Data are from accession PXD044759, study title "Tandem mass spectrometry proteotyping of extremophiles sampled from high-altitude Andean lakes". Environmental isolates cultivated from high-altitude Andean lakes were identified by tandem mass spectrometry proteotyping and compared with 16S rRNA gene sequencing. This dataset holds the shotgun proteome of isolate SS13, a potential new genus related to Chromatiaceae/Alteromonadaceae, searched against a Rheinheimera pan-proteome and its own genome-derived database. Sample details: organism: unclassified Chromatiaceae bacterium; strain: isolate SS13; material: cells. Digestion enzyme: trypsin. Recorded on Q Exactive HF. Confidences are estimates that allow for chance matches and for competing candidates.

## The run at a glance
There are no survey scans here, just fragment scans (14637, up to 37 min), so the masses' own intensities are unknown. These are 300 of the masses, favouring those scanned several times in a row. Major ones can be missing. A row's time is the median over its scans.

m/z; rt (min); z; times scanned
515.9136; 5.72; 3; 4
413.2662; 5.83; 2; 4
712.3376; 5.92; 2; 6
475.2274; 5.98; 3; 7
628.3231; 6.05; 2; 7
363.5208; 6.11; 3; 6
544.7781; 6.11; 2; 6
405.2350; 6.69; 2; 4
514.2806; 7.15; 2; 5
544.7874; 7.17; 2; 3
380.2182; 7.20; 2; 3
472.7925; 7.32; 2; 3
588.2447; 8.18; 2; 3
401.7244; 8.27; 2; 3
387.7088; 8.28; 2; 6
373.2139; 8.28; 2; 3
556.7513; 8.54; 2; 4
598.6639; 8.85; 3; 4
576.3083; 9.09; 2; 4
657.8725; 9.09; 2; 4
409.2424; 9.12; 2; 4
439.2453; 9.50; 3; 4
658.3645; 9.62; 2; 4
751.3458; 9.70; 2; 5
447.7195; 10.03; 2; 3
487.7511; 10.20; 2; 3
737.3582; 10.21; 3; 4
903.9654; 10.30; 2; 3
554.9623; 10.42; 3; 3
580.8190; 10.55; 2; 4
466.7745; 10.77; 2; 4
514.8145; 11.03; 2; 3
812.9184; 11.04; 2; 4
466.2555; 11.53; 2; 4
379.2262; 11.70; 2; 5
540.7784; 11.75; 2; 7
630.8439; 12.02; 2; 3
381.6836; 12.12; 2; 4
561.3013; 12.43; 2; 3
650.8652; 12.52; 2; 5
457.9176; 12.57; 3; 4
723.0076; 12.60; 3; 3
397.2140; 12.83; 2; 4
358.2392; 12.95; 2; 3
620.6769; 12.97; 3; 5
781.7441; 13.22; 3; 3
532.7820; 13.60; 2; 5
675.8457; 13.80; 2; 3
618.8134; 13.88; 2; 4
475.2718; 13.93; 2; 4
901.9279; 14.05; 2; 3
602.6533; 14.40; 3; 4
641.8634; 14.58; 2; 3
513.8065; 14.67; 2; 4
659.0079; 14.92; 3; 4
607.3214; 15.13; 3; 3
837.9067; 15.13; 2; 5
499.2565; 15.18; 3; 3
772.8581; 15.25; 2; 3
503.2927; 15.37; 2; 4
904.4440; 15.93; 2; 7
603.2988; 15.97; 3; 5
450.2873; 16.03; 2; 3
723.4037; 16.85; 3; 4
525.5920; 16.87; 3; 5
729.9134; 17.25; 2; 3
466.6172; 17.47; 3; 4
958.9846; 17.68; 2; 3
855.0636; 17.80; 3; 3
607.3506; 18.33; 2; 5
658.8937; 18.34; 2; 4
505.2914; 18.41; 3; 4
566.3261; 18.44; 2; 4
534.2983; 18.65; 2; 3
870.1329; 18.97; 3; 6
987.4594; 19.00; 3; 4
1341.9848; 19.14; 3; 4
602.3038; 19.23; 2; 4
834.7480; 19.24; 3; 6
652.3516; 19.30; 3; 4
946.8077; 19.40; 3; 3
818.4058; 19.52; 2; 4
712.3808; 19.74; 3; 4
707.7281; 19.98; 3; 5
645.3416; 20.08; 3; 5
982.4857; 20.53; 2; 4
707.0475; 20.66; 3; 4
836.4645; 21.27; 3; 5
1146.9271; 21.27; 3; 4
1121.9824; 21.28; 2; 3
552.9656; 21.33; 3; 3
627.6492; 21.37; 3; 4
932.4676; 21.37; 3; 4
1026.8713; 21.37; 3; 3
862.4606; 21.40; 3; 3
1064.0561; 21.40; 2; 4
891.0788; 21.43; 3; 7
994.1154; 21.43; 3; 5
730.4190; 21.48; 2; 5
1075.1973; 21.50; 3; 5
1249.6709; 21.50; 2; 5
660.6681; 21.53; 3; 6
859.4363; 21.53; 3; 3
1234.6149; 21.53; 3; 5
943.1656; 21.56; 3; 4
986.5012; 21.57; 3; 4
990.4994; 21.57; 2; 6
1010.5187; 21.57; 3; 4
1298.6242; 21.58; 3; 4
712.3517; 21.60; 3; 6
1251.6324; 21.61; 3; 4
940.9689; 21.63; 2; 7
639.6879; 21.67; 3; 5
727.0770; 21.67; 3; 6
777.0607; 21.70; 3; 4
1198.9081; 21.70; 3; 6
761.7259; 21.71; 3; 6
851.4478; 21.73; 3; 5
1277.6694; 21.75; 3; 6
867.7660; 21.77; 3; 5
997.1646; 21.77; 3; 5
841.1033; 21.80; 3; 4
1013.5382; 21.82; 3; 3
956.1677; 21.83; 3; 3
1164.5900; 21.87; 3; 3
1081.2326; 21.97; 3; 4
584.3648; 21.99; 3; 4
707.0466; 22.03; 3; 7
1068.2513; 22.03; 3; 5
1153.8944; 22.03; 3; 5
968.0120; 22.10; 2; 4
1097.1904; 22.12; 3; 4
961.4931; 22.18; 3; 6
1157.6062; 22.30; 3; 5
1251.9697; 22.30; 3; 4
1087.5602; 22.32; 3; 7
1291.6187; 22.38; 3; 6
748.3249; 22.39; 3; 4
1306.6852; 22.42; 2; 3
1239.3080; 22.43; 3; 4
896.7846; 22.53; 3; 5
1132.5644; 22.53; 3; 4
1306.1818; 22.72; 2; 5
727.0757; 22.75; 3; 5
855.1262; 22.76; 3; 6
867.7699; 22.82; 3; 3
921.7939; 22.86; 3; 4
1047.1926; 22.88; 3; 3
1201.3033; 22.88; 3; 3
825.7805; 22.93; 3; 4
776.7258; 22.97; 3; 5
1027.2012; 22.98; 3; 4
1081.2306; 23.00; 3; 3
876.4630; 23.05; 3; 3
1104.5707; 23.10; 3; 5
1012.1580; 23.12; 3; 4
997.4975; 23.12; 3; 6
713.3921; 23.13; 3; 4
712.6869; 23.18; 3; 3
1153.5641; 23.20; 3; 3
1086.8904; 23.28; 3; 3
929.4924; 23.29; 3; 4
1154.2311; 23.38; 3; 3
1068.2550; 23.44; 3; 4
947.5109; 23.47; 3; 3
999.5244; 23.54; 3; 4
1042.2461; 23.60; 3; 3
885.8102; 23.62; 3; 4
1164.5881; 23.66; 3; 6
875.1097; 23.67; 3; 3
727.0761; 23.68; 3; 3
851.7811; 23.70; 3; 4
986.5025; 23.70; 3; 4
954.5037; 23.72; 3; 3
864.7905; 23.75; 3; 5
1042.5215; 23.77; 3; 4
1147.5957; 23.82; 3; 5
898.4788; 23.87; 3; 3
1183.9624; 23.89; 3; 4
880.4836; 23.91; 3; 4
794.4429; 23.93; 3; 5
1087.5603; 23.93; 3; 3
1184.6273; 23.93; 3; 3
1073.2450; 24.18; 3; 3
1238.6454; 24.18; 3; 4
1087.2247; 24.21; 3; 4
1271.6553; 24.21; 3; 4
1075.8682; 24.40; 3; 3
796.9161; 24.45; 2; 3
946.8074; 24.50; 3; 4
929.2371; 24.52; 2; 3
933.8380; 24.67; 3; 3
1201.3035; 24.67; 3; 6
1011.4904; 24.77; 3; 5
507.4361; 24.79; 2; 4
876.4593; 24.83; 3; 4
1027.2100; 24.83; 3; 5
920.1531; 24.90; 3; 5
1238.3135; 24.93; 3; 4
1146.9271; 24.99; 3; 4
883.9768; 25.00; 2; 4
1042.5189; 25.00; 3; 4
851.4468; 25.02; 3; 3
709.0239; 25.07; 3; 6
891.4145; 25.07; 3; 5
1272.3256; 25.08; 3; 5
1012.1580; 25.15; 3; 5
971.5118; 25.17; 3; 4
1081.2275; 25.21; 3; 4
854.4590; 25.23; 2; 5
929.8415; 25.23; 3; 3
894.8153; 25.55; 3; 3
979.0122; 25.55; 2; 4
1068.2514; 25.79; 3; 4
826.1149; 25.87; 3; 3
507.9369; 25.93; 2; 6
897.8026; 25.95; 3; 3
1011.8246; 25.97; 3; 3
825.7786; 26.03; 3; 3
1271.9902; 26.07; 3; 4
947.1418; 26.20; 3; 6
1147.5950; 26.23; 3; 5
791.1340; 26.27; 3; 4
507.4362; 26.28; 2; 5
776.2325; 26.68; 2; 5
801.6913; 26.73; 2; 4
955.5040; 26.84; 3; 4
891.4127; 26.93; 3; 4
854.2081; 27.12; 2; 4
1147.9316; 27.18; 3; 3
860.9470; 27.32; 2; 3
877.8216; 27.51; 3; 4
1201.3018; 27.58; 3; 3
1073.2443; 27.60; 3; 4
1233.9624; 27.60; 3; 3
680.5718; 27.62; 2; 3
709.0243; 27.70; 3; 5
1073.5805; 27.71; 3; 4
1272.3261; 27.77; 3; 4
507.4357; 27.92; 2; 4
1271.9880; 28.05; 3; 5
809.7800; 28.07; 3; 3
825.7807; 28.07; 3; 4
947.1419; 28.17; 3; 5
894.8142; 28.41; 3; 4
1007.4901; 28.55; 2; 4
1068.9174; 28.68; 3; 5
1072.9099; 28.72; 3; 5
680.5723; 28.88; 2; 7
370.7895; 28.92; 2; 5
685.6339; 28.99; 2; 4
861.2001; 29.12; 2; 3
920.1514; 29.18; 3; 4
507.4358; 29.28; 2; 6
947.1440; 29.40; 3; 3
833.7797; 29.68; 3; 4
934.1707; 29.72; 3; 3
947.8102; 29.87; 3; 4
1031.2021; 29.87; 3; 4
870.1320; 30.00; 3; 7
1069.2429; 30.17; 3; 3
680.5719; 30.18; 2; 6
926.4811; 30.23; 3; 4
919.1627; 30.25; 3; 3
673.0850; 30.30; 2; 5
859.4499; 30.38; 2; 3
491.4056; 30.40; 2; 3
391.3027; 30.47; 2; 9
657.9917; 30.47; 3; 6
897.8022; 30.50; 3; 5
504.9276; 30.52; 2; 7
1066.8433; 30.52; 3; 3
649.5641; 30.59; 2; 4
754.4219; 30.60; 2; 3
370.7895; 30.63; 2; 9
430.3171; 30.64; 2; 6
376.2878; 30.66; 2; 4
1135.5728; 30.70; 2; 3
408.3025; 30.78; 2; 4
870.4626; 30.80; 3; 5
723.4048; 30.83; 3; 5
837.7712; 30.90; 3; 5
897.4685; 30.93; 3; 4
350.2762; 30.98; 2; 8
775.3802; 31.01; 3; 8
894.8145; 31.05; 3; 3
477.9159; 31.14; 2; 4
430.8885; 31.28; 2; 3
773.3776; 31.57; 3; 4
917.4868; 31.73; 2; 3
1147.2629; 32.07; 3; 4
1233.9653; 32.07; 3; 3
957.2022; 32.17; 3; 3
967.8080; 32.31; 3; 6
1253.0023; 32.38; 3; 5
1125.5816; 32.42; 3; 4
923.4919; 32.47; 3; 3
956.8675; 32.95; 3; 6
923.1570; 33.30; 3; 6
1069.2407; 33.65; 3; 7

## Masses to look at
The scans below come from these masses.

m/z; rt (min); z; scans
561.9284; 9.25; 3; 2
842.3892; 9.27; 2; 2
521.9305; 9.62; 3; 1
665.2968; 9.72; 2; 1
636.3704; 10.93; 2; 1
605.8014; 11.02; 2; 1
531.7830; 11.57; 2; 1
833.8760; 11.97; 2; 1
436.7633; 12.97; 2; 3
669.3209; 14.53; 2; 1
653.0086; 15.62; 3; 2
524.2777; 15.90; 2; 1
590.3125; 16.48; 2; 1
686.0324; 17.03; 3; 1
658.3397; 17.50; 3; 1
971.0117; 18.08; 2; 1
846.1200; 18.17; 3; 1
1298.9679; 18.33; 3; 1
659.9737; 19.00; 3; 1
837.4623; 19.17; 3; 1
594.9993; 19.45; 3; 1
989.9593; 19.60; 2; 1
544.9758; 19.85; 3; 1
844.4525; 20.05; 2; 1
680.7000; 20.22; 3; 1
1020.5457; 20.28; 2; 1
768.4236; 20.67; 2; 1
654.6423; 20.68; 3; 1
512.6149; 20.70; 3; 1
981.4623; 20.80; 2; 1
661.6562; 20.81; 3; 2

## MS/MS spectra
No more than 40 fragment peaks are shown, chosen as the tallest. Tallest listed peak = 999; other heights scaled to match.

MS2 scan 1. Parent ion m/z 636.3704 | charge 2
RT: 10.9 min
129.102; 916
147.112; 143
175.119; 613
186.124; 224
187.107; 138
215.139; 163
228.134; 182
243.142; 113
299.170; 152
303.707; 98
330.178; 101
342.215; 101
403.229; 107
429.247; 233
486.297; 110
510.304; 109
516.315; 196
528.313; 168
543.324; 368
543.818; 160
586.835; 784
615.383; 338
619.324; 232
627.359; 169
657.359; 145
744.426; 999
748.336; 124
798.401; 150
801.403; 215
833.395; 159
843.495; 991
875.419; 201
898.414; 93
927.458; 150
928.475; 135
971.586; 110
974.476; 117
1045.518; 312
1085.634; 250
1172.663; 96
Suggested sequence: VSGGKVEVLVER, secure, 99%
What each peak is: y1 at 175.119, y3 at 403.229, y4 at 516.315, y5 at 615.383, y6 at 744.426, y7 at 843.495, y8 at 971.586, y8²⁺ at 486.297, y10 at 1085.634, y10²⁺ at 543.324, y11 at 1172.663, y11²⁺ at 586.835, b2 at 187.107, b5 at 429.247, b6 at 528.313, b7 at 657.359, b6-H2O at 510.304, precursor-H2O²⁺ at 627.359, internal GK at 186.124, internal SGGK at 330.178, internal GGKV at 342.215

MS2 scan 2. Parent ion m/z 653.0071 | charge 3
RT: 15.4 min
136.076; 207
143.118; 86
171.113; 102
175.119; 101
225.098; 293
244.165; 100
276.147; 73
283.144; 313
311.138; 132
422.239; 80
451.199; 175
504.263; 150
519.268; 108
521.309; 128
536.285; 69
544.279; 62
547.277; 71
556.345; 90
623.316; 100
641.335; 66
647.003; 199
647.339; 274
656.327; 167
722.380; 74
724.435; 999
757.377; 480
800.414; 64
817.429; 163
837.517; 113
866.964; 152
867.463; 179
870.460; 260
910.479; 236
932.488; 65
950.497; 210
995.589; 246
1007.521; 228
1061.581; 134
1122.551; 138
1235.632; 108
Suggested sequence: HSVGLEVLDHLTHNVMR, secure, 99%
What each peak is: y1 at 175.119, y4 at 519.268, y5 at 656.327, y6 at 757.377, y7 at 870.460, y8 at 1007.521, y8²⁺ at 504.263, y9 at 1122.551, y10 at 1235.632, y14²⁺ at 817.429, y15²⁺ at 866.964, y16²⁺ at 910.479, b2 at 225.098, b6 at 623.316, b7 at 722.380, b9 at 950.497, b10²⁺ at 544.279, b9-H2O at 932.488, precursor-H2O³⁺ at 647.003, internal GL-CO at 143.118, internal GL at 171.113, precursor-H2O³⁺ isotope at 647.339, y15²⁺ isotope at 867.463

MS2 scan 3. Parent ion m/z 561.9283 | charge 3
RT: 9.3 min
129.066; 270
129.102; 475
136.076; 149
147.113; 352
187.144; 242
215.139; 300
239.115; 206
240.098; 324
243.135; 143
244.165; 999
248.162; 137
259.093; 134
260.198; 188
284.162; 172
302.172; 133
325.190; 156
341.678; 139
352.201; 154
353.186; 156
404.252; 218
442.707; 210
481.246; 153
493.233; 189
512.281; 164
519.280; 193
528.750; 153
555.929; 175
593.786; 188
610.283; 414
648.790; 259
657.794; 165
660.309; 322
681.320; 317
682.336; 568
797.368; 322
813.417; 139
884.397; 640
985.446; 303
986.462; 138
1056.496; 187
Suggested sequence: QQIEEATSDYDKEK, secure, 99%
What each peak is: y1 at 147.113, y3 at 404.252, y4 at 519.280, y5 at 682.336, y5²⁺ at 341.678, y6 at 797.368, y7 at 884.397, y7²⁺ at 442.707, y8 at 985.446, y8²⁺ at 493.233, y9 at 1056.496, y9²⁺ at 528.750, y11²⁺ at 657.794, y1-H2O at 129.102, y11-H2O²⁺ at 648.790, b2-H2O at 239.115, b2-NH3 at 240.098, b3-H2O at 352.201, b3-NH3 at 353.186, b4-H2O at 481.246, b5-H2O at 610.283, b6-H2O at 681.320, precursor-H2O³⁺ at 555.929, internal IE-CO at 215.139, internal IE at 243.135, internal EE at 259.093, Imm-Y at 136.076

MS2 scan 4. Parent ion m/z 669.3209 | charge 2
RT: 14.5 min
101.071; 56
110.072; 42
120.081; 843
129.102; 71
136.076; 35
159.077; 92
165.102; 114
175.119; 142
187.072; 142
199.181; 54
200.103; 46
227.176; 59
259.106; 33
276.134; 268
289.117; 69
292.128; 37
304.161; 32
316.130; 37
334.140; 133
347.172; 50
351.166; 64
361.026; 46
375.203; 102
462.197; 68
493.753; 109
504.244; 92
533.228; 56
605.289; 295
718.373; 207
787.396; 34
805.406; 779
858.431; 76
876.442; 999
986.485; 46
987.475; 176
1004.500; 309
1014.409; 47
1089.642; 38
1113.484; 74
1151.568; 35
Suggested sequence: DAFQASLTEAER, secure, 99%
What each peak is: y1 at 175.119, y2 at 304.161, y3 at 375.203, y4 at 504.244, y5 at 605.289, y6 at 718.373, y7 at 805.406, y8 at 876.442, y9 at 1004.500, y10 at 1151.568, b2 at 187.072, b3 at 334.140, b4 at 462.197, y7-H2O at 787.396, y8-H2O at 858.431, y9-H2O at 986.485, y9-NH3 at 987.475, y9-H2O²⁺ at 493.753, b3-H2O at 316.130, a2 at 159.077, internal QA at 200.103, internal FQ at 276.134, internal AFQ at 347.172, Imm-Q at 101.071, Imm-F at 120.081

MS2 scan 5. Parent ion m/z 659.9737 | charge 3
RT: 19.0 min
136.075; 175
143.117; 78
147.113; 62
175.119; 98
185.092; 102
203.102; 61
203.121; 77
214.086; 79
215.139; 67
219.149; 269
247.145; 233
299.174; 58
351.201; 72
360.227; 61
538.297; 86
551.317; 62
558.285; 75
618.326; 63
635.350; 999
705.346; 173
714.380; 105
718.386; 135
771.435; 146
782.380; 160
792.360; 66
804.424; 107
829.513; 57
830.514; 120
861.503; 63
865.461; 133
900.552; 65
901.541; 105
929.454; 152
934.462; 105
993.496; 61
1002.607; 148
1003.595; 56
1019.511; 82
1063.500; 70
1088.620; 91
Suggested sequence: VFIMDDAEQFM[+15.9949]PSYLR, secure, 99%
What each peak is: y1 at 175.119, y4 at 538.297, y5 at 635.350, y6 at 782.380, y7 at 929.454, b2 at 247.145, b3 at 360.227, b7 at 792.360, y5-NH3 at 618.326, y6-CH4SO at 718.386, a2 at 219.149, internal PS at 185.092, Imm-Y at 136.075

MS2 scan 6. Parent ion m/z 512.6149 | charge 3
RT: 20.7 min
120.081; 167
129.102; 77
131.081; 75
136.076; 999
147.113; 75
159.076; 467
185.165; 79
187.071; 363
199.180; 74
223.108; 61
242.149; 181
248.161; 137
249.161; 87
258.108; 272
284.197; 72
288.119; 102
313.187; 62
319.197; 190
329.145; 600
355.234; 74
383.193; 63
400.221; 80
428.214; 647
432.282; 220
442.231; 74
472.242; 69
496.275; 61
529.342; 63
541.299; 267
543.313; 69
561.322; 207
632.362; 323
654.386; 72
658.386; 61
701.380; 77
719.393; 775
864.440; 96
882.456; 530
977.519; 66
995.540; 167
Suggested sequence: DAAAVILYSAELATK, secure, 99%
What each peak is: y1 at 147.113, y2 at 248.161, y3 at 319.197, y4 at 432.282, y5 at 561.322, y6 at 632.362, y7 at 719.393, y8 at 882.456, y9 at 995.540, b2 at 187.071, b3 at 258.108, b4 at 329.145, b5 at 428.214, b6 at 541.299, b7 at 654.386, y1-H2O at 129.102, y5-H2O at 543.313, y7-H2O at 701.380, y8-H2O at 864.440, a2 at 159.076, a5 at 400.221, internal AAV at 242.149, internal AVI at 284.197, internal SAE at 288.119, internal AAAV at 313.187, internal AAVI at 355.234, Imm-Y at 136.076

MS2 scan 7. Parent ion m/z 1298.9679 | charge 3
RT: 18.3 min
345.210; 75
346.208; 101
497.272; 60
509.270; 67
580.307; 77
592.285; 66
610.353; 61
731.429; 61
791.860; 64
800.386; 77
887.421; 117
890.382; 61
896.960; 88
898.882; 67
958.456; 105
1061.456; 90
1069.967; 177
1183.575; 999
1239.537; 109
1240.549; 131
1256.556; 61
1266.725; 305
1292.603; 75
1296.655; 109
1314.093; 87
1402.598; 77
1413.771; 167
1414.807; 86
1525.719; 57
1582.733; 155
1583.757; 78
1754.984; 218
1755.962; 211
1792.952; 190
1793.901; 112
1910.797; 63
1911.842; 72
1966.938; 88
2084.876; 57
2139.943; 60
Suggested sequence: QMPVHYGSQDIYYMTISSPLGTQIPQASGYAYAQK at M+1, favoured, 65%; or QMPVHYGSKDIYYMTISSPLGTQIPQASGYAYAQK at M+1, outside chance, 15%; or QMPVHYGSKDIYYMTISSPLGTQ[+0.9840]IPQASGYAYAQK, outside chance, 5%
What each peak is (first sequence): y3 at 346.208, y4 at 509.270, y5 at 580.307, y7 at 800.386, y8 at 887.421, y9 at 958.456, y11 at 1183.575, y11²⁺ at 592.285, y12 at 1296.655, y17 at 1792.952, y17²⁺ at 896.960, b11 at 1256.556, b13²⁺ at 791.860, b11-NH3 at 1239.537, b12-NH3 at 1402.598, b15-H2O²⁺ at 898.882, b18-NH3 at 2084.876, precursor-H2O³⁺ at 1292.603, internal PLGTQ at 497.272, internal PLGTQI at 610.353, b11-NH3 isotope at 1240.549

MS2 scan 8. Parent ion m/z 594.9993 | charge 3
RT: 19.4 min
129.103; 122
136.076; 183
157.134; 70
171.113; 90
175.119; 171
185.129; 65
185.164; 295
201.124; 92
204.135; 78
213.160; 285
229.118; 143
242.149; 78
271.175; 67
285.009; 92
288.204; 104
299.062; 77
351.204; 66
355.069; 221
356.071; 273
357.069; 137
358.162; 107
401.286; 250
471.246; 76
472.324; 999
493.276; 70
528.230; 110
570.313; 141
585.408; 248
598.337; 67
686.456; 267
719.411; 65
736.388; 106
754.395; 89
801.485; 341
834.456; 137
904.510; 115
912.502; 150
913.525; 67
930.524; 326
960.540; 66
Suggested sequence: VLVEEPSVEDTIAILR, probable, 90%; or VLVDEPTVEDTIAILR, outside chance, 5%
More than one sequence is compatible with the scan.
What each peak is (first sequence): y1 at 175.119, y2 at 288.204, y3 at 401.286, y4 at 472.324, y5 at 585.408, y6 at 686.456, y7 at 801.485, y8 at 930.524, y13²⁺ at 736.388, b2 at 213.160, b5 at 570.313, b7 at 754.395, y2-NH3 at 271.175, y11-H2O²⁺ at 598.337, a2 at 185.164, internal IA-CO at 157.134, internal IA at 185.129, internal VE-CO at 201.124, internal VE at 229.118, internal VEE at 358.162, internal LVEE at 471.246, internal PSVED at 528.230

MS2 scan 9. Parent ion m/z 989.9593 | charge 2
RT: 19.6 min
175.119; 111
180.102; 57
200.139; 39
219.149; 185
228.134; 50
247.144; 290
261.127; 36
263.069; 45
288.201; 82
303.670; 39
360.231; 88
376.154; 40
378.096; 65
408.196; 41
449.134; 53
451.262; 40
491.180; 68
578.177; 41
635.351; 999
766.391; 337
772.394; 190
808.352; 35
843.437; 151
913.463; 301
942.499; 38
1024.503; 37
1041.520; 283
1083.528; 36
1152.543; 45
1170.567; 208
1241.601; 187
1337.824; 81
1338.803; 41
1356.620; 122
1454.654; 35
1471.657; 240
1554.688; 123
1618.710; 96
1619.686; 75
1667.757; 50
Suggested sequence: VFIM[+15.9949]DDAEQFMPSYLR at M+1, secure, 99%
What each peak is: y1 at 175.119, y2 at 288.201, y3 at 451.262, y5 at 635.351, y6 at 766.391, y7 at 913.463, y8 at 1041.520, y9 at 1170.567, y10 at 1241.601, y11 at 1356.620, y12 at 1471.657, y13 at 1618.710, b2 at 247.144, b3 at 360.231, b7 at 808.352, y8-NH3 at 1024.503, y9-H2O at 1152.543, y13-CH4SO at 1554.688, a2 at 219.149, internal IM[+15.9949] at 261.127, internal M[+15.9949]D at 263.069, internal IM[+15.9949]D at 376.154, internal M[+15.9949]DD at 378.096, internal FIM[+15.9949] at 408.196, internal M[+15.9949]DDA at 449.134, internal IM[+15.9949]DD at 491.180

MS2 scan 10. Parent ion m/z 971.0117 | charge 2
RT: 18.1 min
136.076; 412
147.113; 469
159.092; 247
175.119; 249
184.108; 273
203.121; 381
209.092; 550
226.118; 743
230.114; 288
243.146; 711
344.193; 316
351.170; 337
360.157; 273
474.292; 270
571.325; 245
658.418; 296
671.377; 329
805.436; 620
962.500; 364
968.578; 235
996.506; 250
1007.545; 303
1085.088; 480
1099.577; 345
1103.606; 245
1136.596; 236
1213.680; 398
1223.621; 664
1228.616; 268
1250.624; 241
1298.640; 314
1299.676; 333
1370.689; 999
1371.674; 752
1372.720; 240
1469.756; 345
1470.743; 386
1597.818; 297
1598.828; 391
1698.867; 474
Suggested sequence: NKTQVFSEWYALDLVK, secure, 99%
What each peak is: y1 at 147.113, y4 at 474.292, y6 at 658.418, y8 at 1007.545, y9 at 1136.596, y10 at 1223.621, y11 at 1370.689, y12 at 1469.756, y13 at 1597.818, y14 at 1698.867, b2 at 243.146, b3 at 344.193, b5 at 571.325, b7 at 805.436, b2-NH3 at 226.118, precursor-NH3²⁺ at 962.500, internal TQ at 230.114, Imm-Y at 136.076, Imm-W at 159.092, y13 isotope at 1598.828

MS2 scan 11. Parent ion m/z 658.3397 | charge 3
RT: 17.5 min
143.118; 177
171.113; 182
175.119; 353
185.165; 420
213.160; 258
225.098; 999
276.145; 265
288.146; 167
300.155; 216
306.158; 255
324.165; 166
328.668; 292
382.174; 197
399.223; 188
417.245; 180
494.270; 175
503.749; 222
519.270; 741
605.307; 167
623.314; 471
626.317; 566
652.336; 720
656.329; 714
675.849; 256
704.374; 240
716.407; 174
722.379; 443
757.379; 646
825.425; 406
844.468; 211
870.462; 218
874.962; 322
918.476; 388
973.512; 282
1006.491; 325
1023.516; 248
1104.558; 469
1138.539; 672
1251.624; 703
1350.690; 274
Relative to scan 2, this peptide measures about 16.00 Da heavier. The peaks in common include that scan's b2, b6, b7, y1, y4, y5, y6 and y7. Shifted by that mass, divided by the ion's charge: that scan's y8 to 1023.516, y9 to 1138.539, y10 to 1251.624, y14²⁺ to 825.425, y15²⁺ to 874.962.
Suggested sequence: HSVGLEVLDH[+15.9949]LTHNVMR, secure, 99%
What each peak is: y1 at 175.119, y2 at 306.158, y4 at 519.270, y5 at 656.329, y5²⁺ at 328.668, y6 at 757.379, y7 at 870.462, y8 at 1023.516, y9 at 1138.539, y10 at 1251.624, y10²⁺ at 626.317, y11 at 1350.690, y11²⁺ at 675.849, y14²⁺ at 825.425, y15²⁺ at 874.962, y16²⁺ at 918.476, b2 at 225.098, b3 at 324.165, b5 at 494.270, b6 at 623.314, b7 at 722.379, y8-NH3 at 1006.491, y8-NH3²⁺ at 503.749, b6-H2O at 605.307, b7-H2O at 704.374, precursor-H2O³⁺ at 652.336, internal GL-CO at 143.118, internal GL at 171.113, internal VL-CO at 185.165, internal VL at 213.160, internal GLE at 300.155, internal LDH[+15.9949] at 382.174, internal VGLE at 399.223

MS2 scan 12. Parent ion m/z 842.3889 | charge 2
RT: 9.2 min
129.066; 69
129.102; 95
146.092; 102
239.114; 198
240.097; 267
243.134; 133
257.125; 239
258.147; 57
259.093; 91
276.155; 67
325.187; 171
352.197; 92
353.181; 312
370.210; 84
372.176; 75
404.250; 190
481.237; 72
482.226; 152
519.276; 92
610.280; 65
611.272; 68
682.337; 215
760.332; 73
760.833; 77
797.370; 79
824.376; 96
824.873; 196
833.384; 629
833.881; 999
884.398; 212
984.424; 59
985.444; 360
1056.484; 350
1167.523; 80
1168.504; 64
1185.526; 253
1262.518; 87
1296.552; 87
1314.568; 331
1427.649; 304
Same neutral mass as scan 3, at another charge and at about the same time. Shared peaks include that scan's y3, y4, y5, y6, y7, y8 and y9.
Suggested sequence: QQIEEATSDYDKEK, secure, 99%
What each peak is: y2 at 276.155, y3 at 404.250, y4 at 519.276, y5 at 682.337, y6 at 797.370, y7 at 884.398, y8 at 985.444, y9 at 1056.484, y10 at 1185.526, y11 at 1314.568, y12 at 1427.649, b2 at 257.125, b3 at 370.210, y1-H2O at 129.102, y2-H2O at 258.147, y10-H2O at 1167.523, y10-NH3 at 1168.504, y11-H2O at 1296.552, b2-H2O at 239.114, b2-NH3 at 240.097, b3-H2O at 352.197, b3-NH3 at 353.181, b4-H2O at 481.237, b4-NH3 at 482.226, b5-H2O at 610.280, b5-NH3 at 611.272, b9-H2O at 984.424, b11-H2O at 1262.518, b13-H2O²⁺ at 760.332, precursor-H2O²⁺ at 833.384, precursor-NH3²⁺ at 833.881, internal IE at 243.134, internal EE at 259.093, internal IEE at 372.176, b13-H2O²⁺ isotope at 760.833

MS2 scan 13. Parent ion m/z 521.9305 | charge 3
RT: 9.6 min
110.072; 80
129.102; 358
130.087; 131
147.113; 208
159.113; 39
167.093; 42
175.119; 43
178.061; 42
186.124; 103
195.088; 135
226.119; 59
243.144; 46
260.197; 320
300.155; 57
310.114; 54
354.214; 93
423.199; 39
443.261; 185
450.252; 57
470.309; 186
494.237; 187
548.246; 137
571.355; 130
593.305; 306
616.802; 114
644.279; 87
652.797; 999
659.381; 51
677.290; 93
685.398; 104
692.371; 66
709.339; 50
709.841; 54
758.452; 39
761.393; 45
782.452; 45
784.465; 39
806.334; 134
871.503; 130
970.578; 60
Suggested sequence: RFEDEEVQRDIK, secure, 99%
What each peak is: y1 at 147.113, y2 at 260.197, y5 at 659.381, y6 at 758.452, b4 at 548.246, b5 at 677.290, b6 at 806.334, b10²⁺ at 652.797, b11²⁺ at 709.339, y1-H2O at 129.102, y1-NH3 at 130.087, b10-NH3²⁺ at 644.279, b11²⁺ isotope at 709.841

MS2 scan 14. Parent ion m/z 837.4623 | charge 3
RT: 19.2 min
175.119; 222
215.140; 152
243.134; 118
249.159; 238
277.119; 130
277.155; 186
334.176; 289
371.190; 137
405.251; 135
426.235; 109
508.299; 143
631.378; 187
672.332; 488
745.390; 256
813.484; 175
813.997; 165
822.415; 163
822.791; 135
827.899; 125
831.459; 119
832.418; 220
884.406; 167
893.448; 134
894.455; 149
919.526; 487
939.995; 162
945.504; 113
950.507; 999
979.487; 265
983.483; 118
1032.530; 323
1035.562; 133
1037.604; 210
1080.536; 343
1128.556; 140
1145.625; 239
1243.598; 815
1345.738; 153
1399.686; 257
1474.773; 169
Suggested sequence: SALREDPDVILVGELRDLETIR at M+1, probable, 90%
What each peak is: y1 at 175.119, y5 at 631.378, y8²⁺ at 508.299, y14²⁺ at 813.484, y16²⁺ at 919.526, b6 at 672.332, b8 at 884.406, b9 at 983.483, b17²⁺ at 939.995, precursor-NH3³⁺ at 831.459

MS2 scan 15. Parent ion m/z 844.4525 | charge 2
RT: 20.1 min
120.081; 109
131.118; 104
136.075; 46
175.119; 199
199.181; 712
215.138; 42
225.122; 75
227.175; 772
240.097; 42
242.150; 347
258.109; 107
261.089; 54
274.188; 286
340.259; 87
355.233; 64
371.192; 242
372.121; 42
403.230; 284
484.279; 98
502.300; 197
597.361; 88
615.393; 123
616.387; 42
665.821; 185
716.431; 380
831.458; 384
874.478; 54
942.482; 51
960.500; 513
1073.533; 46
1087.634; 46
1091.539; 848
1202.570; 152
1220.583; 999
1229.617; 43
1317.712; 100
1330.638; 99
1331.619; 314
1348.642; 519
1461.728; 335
Suggested sequence: LIIQEMEDTLVEVR, secure, 99%
What each peak is: y1 at 175.119, y2 at 274.188, y3 at 403.230, y4 at 502.300, y6 at 716.431, y7 at 831.458, y8 at 960.500, y9 at 1091.539, y10 at 1220.583, y11 at 1348.642, y12 at 1461.728, b2 at 227.175, b3 at 340.259, b5 at 597.361, y8-H2O at 942.482, y10-H2O at 1202.570, y11-H2O at 1330.638, y11-NH3 at 1331.619, y11-H2O²⁺ at 665.821, a2 at 199.181, internal TL at 215.138, internal QE-H2O at 240.097, internal IQ at 242.150, internal QE at 258.109, internal EM at 261.089, internal IIQ at 355.233, internal IQE at 371.192, internal IIQE at 484.279

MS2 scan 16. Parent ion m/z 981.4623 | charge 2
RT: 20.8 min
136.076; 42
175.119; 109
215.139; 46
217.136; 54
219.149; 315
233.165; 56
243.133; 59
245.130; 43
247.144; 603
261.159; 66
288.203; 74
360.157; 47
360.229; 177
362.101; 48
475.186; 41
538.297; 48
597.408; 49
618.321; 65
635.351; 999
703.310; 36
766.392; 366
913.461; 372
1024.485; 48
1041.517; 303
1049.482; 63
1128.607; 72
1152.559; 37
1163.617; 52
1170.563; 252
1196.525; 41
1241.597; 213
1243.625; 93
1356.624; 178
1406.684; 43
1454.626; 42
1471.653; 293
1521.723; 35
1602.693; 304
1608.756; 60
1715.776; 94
Relative to scan 5, this peptide measures about 15.99 Da lighter. The peaks in common include that scan's b2, b3, y1, y4 and y5. Moved by the same mass: that scan's y6 to 766.392, y7 to 913.461.
Suggested sequence: VFIMDDAEQFMPSYLR, secure, 99%
What each peak is: y1 at 175.119, y2 at 288.203, y4 at 538.297, y5 at 635.351, y6 at 766.392, y7 at 913.461, y8 at 1041.517, y9 at 1170.563, y10 at 1241.597, y11 at 1356.624, y12 at 1471.653, y13 at 1602.693, y14 at 1715.776, b2 at 247.144, b3 at 360.229, b10 at 1196.525, y5-NH3 at 618.321, y8-NH3 at 1024.485, y9-H2O at 1152.559, y12-NH3 at 1454.626, b6-H2O at 703.310, a2 at 219.149, internal IM-CO at 217.136, internal FI-CO at 233.165, internal IM at 245.130, internal FI at 261.159, internal IMD at 360.157, internal MDD at 362.101, internal IMDD at 475.186, Imm-Y at 136.076

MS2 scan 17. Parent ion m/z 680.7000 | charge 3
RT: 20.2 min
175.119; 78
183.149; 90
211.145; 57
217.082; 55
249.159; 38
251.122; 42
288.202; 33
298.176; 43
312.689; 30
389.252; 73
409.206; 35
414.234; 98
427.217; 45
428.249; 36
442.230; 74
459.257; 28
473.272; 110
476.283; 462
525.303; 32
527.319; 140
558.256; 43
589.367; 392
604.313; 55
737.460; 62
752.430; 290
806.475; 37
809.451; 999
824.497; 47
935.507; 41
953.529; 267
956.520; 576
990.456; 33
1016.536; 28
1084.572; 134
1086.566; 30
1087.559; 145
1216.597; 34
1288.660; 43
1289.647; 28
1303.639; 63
Suggested sequence: IKADVPLSEMFGYISTLR, secure, 99%
What each peak is: y1 at 175.119, y2 at 288.202, y3 at 389.252, y4 at 476.283, y5 at 589.367, y6 at 752.430, y7 at 809.451, y8 at 956.520, y9 at 1087.559, y10 at 1216.597, y11 at 1303.639, b4 at 428.249, b5 at 527.319, b6²⁺ at 312.689, b7 at 737.460, b9 at 953.529, b10 at 1084.572, b12 at 1288.660, y4-NH3 at 459.257, b8-H2O at 806.475, internal PL-CO at 183.149, internal PL at 211.145, internal SE at 217.082, internal PLS at 298.176, internal KADV at 414.234, internal PLSE at 427.217, internal PLSEM at 558.256

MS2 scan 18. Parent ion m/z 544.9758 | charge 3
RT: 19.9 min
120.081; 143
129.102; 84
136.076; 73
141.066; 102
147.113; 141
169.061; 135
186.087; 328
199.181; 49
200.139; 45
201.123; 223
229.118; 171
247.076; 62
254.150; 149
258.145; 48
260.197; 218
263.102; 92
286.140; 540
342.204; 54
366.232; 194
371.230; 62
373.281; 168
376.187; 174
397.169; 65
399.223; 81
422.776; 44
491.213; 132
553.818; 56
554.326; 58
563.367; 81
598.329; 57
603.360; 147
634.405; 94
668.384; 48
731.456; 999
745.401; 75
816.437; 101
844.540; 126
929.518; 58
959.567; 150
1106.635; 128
Suggested sequence: ANIDIFDIPAFLRK, secure, 99%
What each peak is: y1 at 147.113, y4 at 563.367, y5 at 634.405, y6 at 731.456, y6²⁺ at 366.232, y7 at 844.540, y7²⁺ at 422.776, y8 at 959.567, y9 at 1106.635, y9²⁺ at 553.818, b2 at 186.087, y1-H2O at 129.102, y3-NH3²⁺ at 200.139, b2-NH3 at 169.061, b4-NH3 at 397.169, internal ID-CO at 201.123, internal ID at 229.118, internal FD at 263.102, internal IDI at 342.204, internal DIF at 376.187, internal DIFD at 491.213, Imm-F at 120.081

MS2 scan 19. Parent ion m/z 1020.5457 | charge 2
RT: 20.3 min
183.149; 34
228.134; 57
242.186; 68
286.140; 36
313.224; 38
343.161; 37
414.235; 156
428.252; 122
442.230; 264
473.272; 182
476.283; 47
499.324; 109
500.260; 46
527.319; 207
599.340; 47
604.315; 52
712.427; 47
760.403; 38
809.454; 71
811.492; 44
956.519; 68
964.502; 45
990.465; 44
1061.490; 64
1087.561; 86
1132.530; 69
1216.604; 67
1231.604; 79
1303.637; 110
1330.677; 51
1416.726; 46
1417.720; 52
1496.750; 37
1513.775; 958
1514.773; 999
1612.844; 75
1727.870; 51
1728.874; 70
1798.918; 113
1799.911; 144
The same neutral mass as scan 17, at another charge and at about the same time. Shared peaks include that scan's b4, b5, y4, y7, y8, y9, y10 and y11.
Suggested sequence: IKADVPLSEMFGYISTLR, secure, 99%
What each peak is: y4 at 476.283, y7 at 809.454, y8 at 956.519, y9 at 1087.561, y10 at 1216.604, y11 at 1303.637, y12 at 1416.726, y13 at 1513.775, y14 at 1612.844, y15 at 1727.870, y16 at 1798.918, b2 at 242.186, b3 at 313.224, b4 at 428.252, b5 at 527.319, y13-NH3 at 1496.750, a5 at 499.324, internal ADV at 286.140, internal KADV at 414.235, y12 isotope at 1417.720, y13 isotope at 1514.773, y15 isotope at 1728.874, y16 isotope at 1799.911

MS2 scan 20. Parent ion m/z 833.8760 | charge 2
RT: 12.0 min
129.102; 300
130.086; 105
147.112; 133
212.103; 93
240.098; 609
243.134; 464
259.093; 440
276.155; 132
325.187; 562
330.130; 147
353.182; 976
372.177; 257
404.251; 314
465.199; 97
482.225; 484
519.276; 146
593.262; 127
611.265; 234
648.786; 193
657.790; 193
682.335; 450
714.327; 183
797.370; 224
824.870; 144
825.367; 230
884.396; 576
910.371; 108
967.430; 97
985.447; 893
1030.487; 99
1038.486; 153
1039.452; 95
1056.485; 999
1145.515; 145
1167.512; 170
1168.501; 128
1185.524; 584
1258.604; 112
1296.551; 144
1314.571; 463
Against scan 3, the neutral mass is about 17.03 Da lighter. The peaks in common include scan 3's y3, y4, y5, y6, y7, y8, y9 and y11²⁺.
Suggested sequence: [-17.0265]-QQIEEATSDYDKEK, secure, 99%
What each peak is: y1 at 147.112, y2 at 276.155, y3 at 404.251, y4 at 519.276, y5 at 682.335, y6 at 797.370, y7 at 884.396, y8 at 985.447, y9 at 1056.485, y10 at 1185.524, y10²⁺ at 593.262, y11 at 1314.571, y11²⁺ at 657.790, y12²⁺ at 714.327, b2 at 240.098, b3 at 353.182, b4 at 482.225, b5 at 611.265, y1-H2O at 129.102, y1-NH3 at 130.086, y8-H2O at 967.430, y9-H2O at 1038.486, y9-NH3 at 1039.452, y10-H2O at 1167.512, y10-NH3 at 1168.501, y11-H2O at 1296.551, y11-H2O²⁺ at 648.786, b4-NH3 at 465.199, a2 at 212.103, a3 at 325.187, precursor-H2O²⁺ at 824.870, precursor-NH3²⁺ at 825.367, internal IE at 243.134, internal EE at 259.093, internal EEA at 330.130, internal IEE at 372.177

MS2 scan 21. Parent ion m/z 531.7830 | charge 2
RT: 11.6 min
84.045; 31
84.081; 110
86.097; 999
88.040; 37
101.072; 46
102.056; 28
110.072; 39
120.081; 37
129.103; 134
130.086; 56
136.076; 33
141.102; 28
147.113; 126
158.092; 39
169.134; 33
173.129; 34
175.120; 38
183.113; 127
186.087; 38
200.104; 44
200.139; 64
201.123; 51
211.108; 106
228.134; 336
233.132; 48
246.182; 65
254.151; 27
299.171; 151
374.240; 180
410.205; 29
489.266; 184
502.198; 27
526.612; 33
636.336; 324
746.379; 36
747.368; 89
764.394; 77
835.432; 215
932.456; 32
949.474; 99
Suggested sequence: IDAQFNGAVK, favoured, 80%
What each peak is: y1 at 147.113, y2 at 246.182, y4 at 374.240, y9 at 949.474, y1-H2O at 129.103, y1-NH3 at 130.086, y7-NH3 at 746.379, y9-NH3 at 932.456, b2-H2O at 211.108, b4-H2O at 410.205, a2 at 201.123, internal AQ at 200.104, internal GAV at 228.134, Imm-Q-NH3 at 84.045, Imm-K-NH3 at 84.081, Imm-L/I at 86.097, Imm-D at 88.040, Imm-Q at 101.072, Imm-F at 120.081

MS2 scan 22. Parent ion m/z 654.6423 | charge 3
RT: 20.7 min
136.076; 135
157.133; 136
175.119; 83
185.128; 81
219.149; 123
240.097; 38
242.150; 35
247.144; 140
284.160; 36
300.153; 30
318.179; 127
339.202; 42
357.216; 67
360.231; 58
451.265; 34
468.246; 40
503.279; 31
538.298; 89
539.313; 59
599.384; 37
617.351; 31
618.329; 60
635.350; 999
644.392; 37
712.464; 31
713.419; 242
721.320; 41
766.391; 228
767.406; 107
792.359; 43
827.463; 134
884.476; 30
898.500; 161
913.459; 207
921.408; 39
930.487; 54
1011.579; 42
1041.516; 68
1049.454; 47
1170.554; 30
The same neutral mass as scan 16, in a different charge state and at about the same time. Recurring here: that scan's b3, y1, y4, y5, y6, y7, y8 and y9.
Suggested sequence: VFIMDDAEQFMPSYLR, secure, 99%
What each peak is: y1 at 175.119, y3 at 451.265, y4 at 538.298, y5 at 635.350, y5²⁺ at 318.179, y6 at 766.391, y7 at 913.459, y8 at 1041.516, y9 at 1170.554, b2 at 247.144, b3 at 360.231, b6 at 721.320, b7 at 792.359, b8 at 921.408, b9 at 1049.454, y5-NH3 at 618.329, a2 at 219.149, Imm-Y at 136.076

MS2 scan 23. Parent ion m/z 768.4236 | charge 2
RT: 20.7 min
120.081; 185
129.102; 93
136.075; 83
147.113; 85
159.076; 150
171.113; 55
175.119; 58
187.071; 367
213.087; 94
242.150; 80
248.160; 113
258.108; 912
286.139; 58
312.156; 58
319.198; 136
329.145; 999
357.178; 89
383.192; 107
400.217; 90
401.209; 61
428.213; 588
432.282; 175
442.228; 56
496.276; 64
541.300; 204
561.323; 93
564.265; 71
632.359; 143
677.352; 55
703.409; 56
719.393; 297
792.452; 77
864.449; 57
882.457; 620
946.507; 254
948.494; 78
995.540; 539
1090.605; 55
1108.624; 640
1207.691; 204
Same neutral mass as scan 6, in a different charge state and at about the same time. The peaks in common include that scan's y2, y3, y4, y5, y6, y7, y8 and y9.
Suggested sequence: DAAAVILYSAELATK, probable, 90%
What each peak is: y1 at 147.113, y2 at 248.160, y3 at 319.198, y4 at 432.282, y5 at 561.323, y6 at 632.359, y7 at 719.393, y8 at 882.457, y9 at 995.540, y10 at 1108.624, y11 at 1207.691, b2 at 187.071, b3 at 258.108, b4 at 329.145, b5 at 428.213, b6 at 541.300, y1-H2O at 129.102, y8-H2O at 864.449, y10-H2O at 1090.605, a2 at 159.076, a5 at 400.217, internal AV at 171.113, internal AAV at 242.150, Imm-Y at 136.075

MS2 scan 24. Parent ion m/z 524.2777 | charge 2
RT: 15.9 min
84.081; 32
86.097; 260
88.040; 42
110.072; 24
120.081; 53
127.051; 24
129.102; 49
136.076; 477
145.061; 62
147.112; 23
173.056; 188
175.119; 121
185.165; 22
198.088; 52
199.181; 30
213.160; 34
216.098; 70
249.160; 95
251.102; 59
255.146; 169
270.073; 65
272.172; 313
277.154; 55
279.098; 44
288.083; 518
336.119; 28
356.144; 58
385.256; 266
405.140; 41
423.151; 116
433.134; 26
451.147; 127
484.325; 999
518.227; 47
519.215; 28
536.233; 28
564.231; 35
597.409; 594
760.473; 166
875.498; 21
Suggested sequence: DGDYIVIPR, secure, 99%
What each peak is: y1 at 175.119, y2 at 272.172, y3 at 385.256, y4 at 484.325, y5 at 597.409, y6 at 760.473, y7 at 875.498, b2 at 173.056, b3 at 288.083, b4 at 451.147, b5 at 564.231, y2-NH3 at 255.146, b3-H2O at 270.073, b4-H2O at 433.134, a1 at 88.040, a2 at 145.061, a4 at 423.151, a5 at 536.233, internal IV-CO at 185.165, internal IV at 213.160, internal YI-CO at 249.160, internal DY-CO at 251.102, internal YI at 277.154, internal DY at 279.098, internal GDY at 336.119, Imm-L/I at 86.097, Imm-Y at 136.076

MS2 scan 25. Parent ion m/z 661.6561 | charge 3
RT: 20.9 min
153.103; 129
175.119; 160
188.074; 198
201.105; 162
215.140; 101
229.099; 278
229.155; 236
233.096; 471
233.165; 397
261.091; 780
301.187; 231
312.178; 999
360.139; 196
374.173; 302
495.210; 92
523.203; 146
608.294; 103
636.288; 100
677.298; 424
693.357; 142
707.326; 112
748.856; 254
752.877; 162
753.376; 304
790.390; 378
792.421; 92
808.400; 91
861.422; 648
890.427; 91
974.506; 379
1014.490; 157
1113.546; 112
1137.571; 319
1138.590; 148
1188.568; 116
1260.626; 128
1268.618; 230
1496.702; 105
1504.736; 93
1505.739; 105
Suggested sequence: MEILPMMYLALSYDHR, secure, 99%
What each peak is: y1 at 175.119, y2 at 312.178, y5 at 677.298, y6 at 790.390, y7 at 861.422, y8 at 974.506, y9 at 1137.571, y10 at 1268.618, y12 at 1496.702, y12²⁺ at 748.856, b2 at 261.091, b3 at 374.173, a2 at 233.096, internal PM-CO at 201.105, internal PM at 229.099, internal PMM at 360.139, internal PMMY at 523.203, internal PMMYL at 636.288, internal PMMYLA at 707.326

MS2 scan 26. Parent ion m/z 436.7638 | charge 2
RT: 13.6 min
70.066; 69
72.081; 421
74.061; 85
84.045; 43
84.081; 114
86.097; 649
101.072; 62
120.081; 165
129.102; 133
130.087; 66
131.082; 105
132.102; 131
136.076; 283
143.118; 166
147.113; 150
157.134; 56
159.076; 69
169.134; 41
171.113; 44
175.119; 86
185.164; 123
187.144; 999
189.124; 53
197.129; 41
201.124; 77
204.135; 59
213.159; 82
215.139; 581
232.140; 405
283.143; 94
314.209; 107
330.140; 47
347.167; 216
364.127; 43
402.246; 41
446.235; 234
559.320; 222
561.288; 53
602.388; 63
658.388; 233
Suggested sequence: TLVLVDGR, secure, 99%
What each peak is: y1 at 175.119, y2 at 232.140, y3 at 347.167, y4 at 446.235, y5 at 559.320, y6 at 658.388, b2 at 215.139, b3 at 314.209, y3-NH3 at 330.140, b2-H2O at 197.129, a1 at 74.061, a2 at 187.144, internal LV-CO at 185.164, internal LV at 213.159, Imm-V at 72.081, Imm-L/I at 86.097

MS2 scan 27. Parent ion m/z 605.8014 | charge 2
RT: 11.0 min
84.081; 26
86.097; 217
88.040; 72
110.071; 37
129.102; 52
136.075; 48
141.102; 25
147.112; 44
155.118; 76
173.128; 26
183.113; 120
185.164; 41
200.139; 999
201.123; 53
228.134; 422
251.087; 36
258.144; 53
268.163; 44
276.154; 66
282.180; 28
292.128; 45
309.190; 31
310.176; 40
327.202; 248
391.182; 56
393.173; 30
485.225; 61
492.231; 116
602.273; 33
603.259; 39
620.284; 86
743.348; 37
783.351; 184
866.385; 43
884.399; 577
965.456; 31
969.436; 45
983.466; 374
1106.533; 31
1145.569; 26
Suggested sequence: NLVTYQTDEK, secure, 99%
What each peak is: y1 at 147.112, y2 at 276.154, y3 at 391.182, y4 at 492.231, y5 at 620.284, y6 at 783.351, y7 at 884.399, y8 at 983.466, b2 at 228.134, b3 at 327.202, y1-H2O at 129.102, y2-H2O at 258.144, y5-H2O at 602.273, y5-NH3 at 603.259, y7-H2O at 866.385, y8-H2O at 965.456, b3-H2O at 309.190, b3-NH3 at 310.176, a2 at 200.139, internal VT-CO at 173.128, internal VT-H2O at 183.113, internal VT at 201.123, internal YQ at 292.128, Imm-K-NH3 at 84.081, Imm-L/I at 86.097, Imm-D at 88.040, Imm-Y at 136.075

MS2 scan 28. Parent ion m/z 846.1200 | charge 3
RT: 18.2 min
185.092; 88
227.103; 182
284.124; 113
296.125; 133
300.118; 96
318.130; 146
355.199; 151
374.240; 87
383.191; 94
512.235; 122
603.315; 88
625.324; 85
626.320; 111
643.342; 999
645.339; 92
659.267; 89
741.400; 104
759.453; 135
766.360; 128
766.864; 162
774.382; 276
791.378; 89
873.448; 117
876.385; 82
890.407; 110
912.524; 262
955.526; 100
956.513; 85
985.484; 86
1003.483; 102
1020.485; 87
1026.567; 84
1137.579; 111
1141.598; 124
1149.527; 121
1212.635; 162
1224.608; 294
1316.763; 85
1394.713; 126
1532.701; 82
Suggested sequence: unassigned
Several fragments fit a peptide of similar m/z: TTDVTGSVELPEGVEM[+15.9949]VMPGDNLK (3+, m/z 845.40): b3 at 318.130, y3 at 374.240, y6 at 643.342, y7 at 774.382, y8 at 873.448, b9 at 890.407, y9 at 1020.485, y10 at 1149.527

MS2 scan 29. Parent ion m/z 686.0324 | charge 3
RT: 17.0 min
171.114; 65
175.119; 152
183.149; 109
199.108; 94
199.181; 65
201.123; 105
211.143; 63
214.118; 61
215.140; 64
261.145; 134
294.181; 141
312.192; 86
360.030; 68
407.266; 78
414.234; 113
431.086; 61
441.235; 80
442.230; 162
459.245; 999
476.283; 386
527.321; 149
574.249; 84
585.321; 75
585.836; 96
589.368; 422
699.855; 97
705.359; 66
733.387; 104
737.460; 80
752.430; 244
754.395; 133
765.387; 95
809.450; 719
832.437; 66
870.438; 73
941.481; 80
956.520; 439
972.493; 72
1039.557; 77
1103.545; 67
Relative to scan 17, this peptide measures about 16.00 Da heavier. The peaks in common include that scan's b5, b7, y1, y4, y5, y6, y7 and y8. Shifted by that mass: scan 17's y9 to 1103.545.
Suggested sequence: IKADVPLSEM[+15.9949]FGYISTLR, secure, 99%
What each peak is: y1 at 175.119, y4 at 476.283, y5 at 589.368, y6 at 752.430, y7 at 809.450, y8 at 956.520, y9 at 1103.545, y13²⁺ at 765.387, b5 at 527.321, b7 at 737.460, b17²⁺ at 941.481, y9-CH4SO at 1039.557, y13-CH4SO²⁺ at 733.387, internal PL-CO at 183.149, internal LS at 201.123, internal PL at 211.143, internal TL at 215.140, internal KADV at 414.234

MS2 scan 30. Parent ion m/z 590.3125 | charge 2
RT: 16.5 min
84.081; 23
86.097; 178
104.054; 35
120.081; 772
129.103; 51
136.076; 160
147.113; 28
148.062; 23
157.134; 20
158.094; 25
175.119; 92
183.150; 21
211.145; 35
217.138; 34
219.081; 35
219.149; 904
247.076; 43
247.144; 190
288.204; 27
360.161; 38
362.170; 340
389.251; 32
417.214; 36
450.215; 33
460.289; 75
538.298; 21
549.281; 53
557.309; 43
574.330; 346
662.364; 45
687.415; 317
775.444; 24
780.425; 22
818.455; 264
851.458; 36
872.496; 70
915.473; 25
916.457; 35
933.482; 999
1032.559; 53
Suggested sequence: FVN[+0.9840]MINATLR, secure, 99%
What each peak is: y1 at 175.119, y2 at 288.204, y3 at 389.251, y4 at 460.289, y5 at 574.330, y6 at 687.415, y7 at 818.455, y8 at 933.482, y9 at 1032.559, b2 at 247.144, b3 at 362.170, y1-NH3 at 158.094, y5-NH3 at 557.309, y8-H2O at 915.473, y8-NH3 at 916.457, a2 at 219.149, internal N[+0.9840]M-CO at 219.081, internal N[+0.9840]M at 247.076, internal N[+0.9840]MI at 360.161, Imm-L/I at 86.097, Imm-M at 104.054, Imm-F at 120.081

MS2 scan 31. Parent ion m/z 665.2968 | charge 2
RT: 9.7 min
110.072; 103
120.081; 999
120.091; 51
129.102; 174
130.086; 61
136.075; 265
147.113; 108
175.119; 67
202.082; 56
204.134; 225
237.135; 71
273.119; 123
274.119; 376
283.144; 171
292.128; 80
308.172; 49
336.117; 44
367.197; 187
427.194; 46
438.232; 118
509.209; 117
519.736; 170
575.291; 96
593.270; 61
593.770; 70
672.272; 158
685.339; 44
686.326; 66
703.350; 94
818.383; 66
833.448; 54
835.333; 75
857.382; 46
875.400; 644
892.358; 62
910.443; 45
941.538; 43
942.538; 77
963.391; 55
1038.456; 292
Suggested sequence: GSFYGDQHAYGK, secure, 99%
What each peak is: y1 at 147.113, y2 at 204.134, y3 at 367.197, y4 at 438.232, y5 at 575.291, y6 at 703.350, y7 at 818.383, y8 at 875.400, y9 at 1038.456, y9²⁺ at 519.736, y10²⁺ at 593.270, b3 at 292.128, b8 at 892.358, b9 at 963.391, y1-H2O at 129.102, y1-NH3 at 130.086, y6-NH3 at 686.326, y8-H2O at 857.382, b3-H2O at 274.119, internal YGD at 336.117, Imm-H at 110.072, Imm-F at 120.081, Imm-Y at 136.075, y10²⁺ isotope at 593.770

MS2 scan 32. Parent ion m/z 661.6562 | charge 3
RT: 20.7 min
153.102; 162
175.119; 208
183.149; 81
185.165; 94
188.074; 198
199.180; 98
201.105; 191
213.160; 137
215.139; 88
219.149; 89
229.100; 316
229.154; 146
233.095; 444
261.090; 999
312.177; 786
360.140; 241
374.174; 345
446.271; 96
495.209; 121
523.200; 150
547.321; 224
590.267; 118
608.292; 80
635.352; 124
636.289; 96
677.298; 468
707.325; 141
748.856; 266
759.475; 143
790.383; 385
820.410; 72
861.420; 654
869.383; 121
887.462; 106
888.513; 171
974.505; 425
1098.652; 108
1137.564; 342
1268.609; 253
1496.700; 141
The same precursor as scan 25 and at about the same time. Shared peaks include scan 25's y5, y6, y7, y8, y9, y10, y12 and y12²⁺.
Suggested sequence: MEILPMMYLALSYDHR, secure, 99%
What each peak is: y1 at 175.119, y2 at 312.177, y4 at 590.267, y5 at 677.298, y6 at 790.383, y7 at 861.420, y8 at 974.505, y9 at 1137.564, y10 at 1268.609, y12 at 1496.700, y12²⁺ at 748.856, b2 at 261.090, b3 at 374.174, a2 at 233.095, internal PM-CO at 201.105, internal PM at 229.100, internal PMM at 360.140, internal PMMY at 523.200, internal PMMYL at 636.289, internal PMMYLA at 707.325

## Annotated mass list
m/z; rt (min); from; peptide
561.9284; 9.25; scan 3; QQIEEATSDYDKEK
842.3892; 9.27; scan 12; QQIEEATSDYDKEK
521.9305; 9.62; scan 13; RFEDEEVQRDIK
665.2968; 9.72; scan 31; GSFYGDQHAYGK
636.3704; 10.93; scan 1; VSGGKVEVLVER
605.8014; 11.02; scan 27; NLVTYQTDEK
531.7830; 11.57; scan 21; IDAQFNGAVK (uncertain)
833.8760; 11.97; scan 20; [-17.0265]-QQIEEATSDYDKEK
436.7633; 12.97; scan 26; TLVLVDGR
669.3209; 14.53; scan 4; DAFQASLTEAER
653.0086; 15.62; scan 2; HSVGLEVLDHLTHNVMR
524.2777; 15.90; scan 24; DGDYIVIPR
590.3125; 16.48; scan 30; FVN[+0.9840]MINATLR
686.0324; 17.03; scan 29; IKADVPLSEM[+15.9949]FGYISTLR
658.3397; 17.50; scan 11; HSVGLEVLDH[+15.9949]LTHNVMR
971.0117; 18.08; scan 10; NKTQVFSEWYALDLVK
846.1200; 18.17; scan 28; unknown
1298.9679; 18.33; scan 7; QMPVHYGSQDIYYMTISSPLGTQIPQASGYAYAQK at M+1 (uncertain)
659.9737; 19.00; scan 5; VFIMDDAEQFM[+15.9949]PSYLR
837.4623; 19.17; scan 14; SALREDPDVILVGELRDLETIR at M+1
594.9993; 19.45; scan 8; VLVEEPSVEDTIAILR
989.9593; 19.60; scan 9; VFIM[+15.9949]DDAEQFMPSYLR at M+1
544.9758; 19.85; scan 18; ANIDIFDIPAFLRK
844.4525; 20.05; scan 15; LIIQEMEDTLVEVR
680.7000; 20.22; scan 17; IKADVPLSEMFGYISTLR
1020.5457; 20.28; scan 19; IKADVPLSEMFGYISTLR
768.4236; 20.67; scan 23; DAAAVILYSAELATK
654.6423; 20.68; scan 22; VFIMDDAEQFMPSYLR
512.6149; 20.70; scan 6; DAAAVILYSAELATK
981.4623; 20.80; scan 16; VFIMDDAEQFMPSYLR
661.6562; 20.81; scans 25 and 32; MEILPMMYLALSYDHR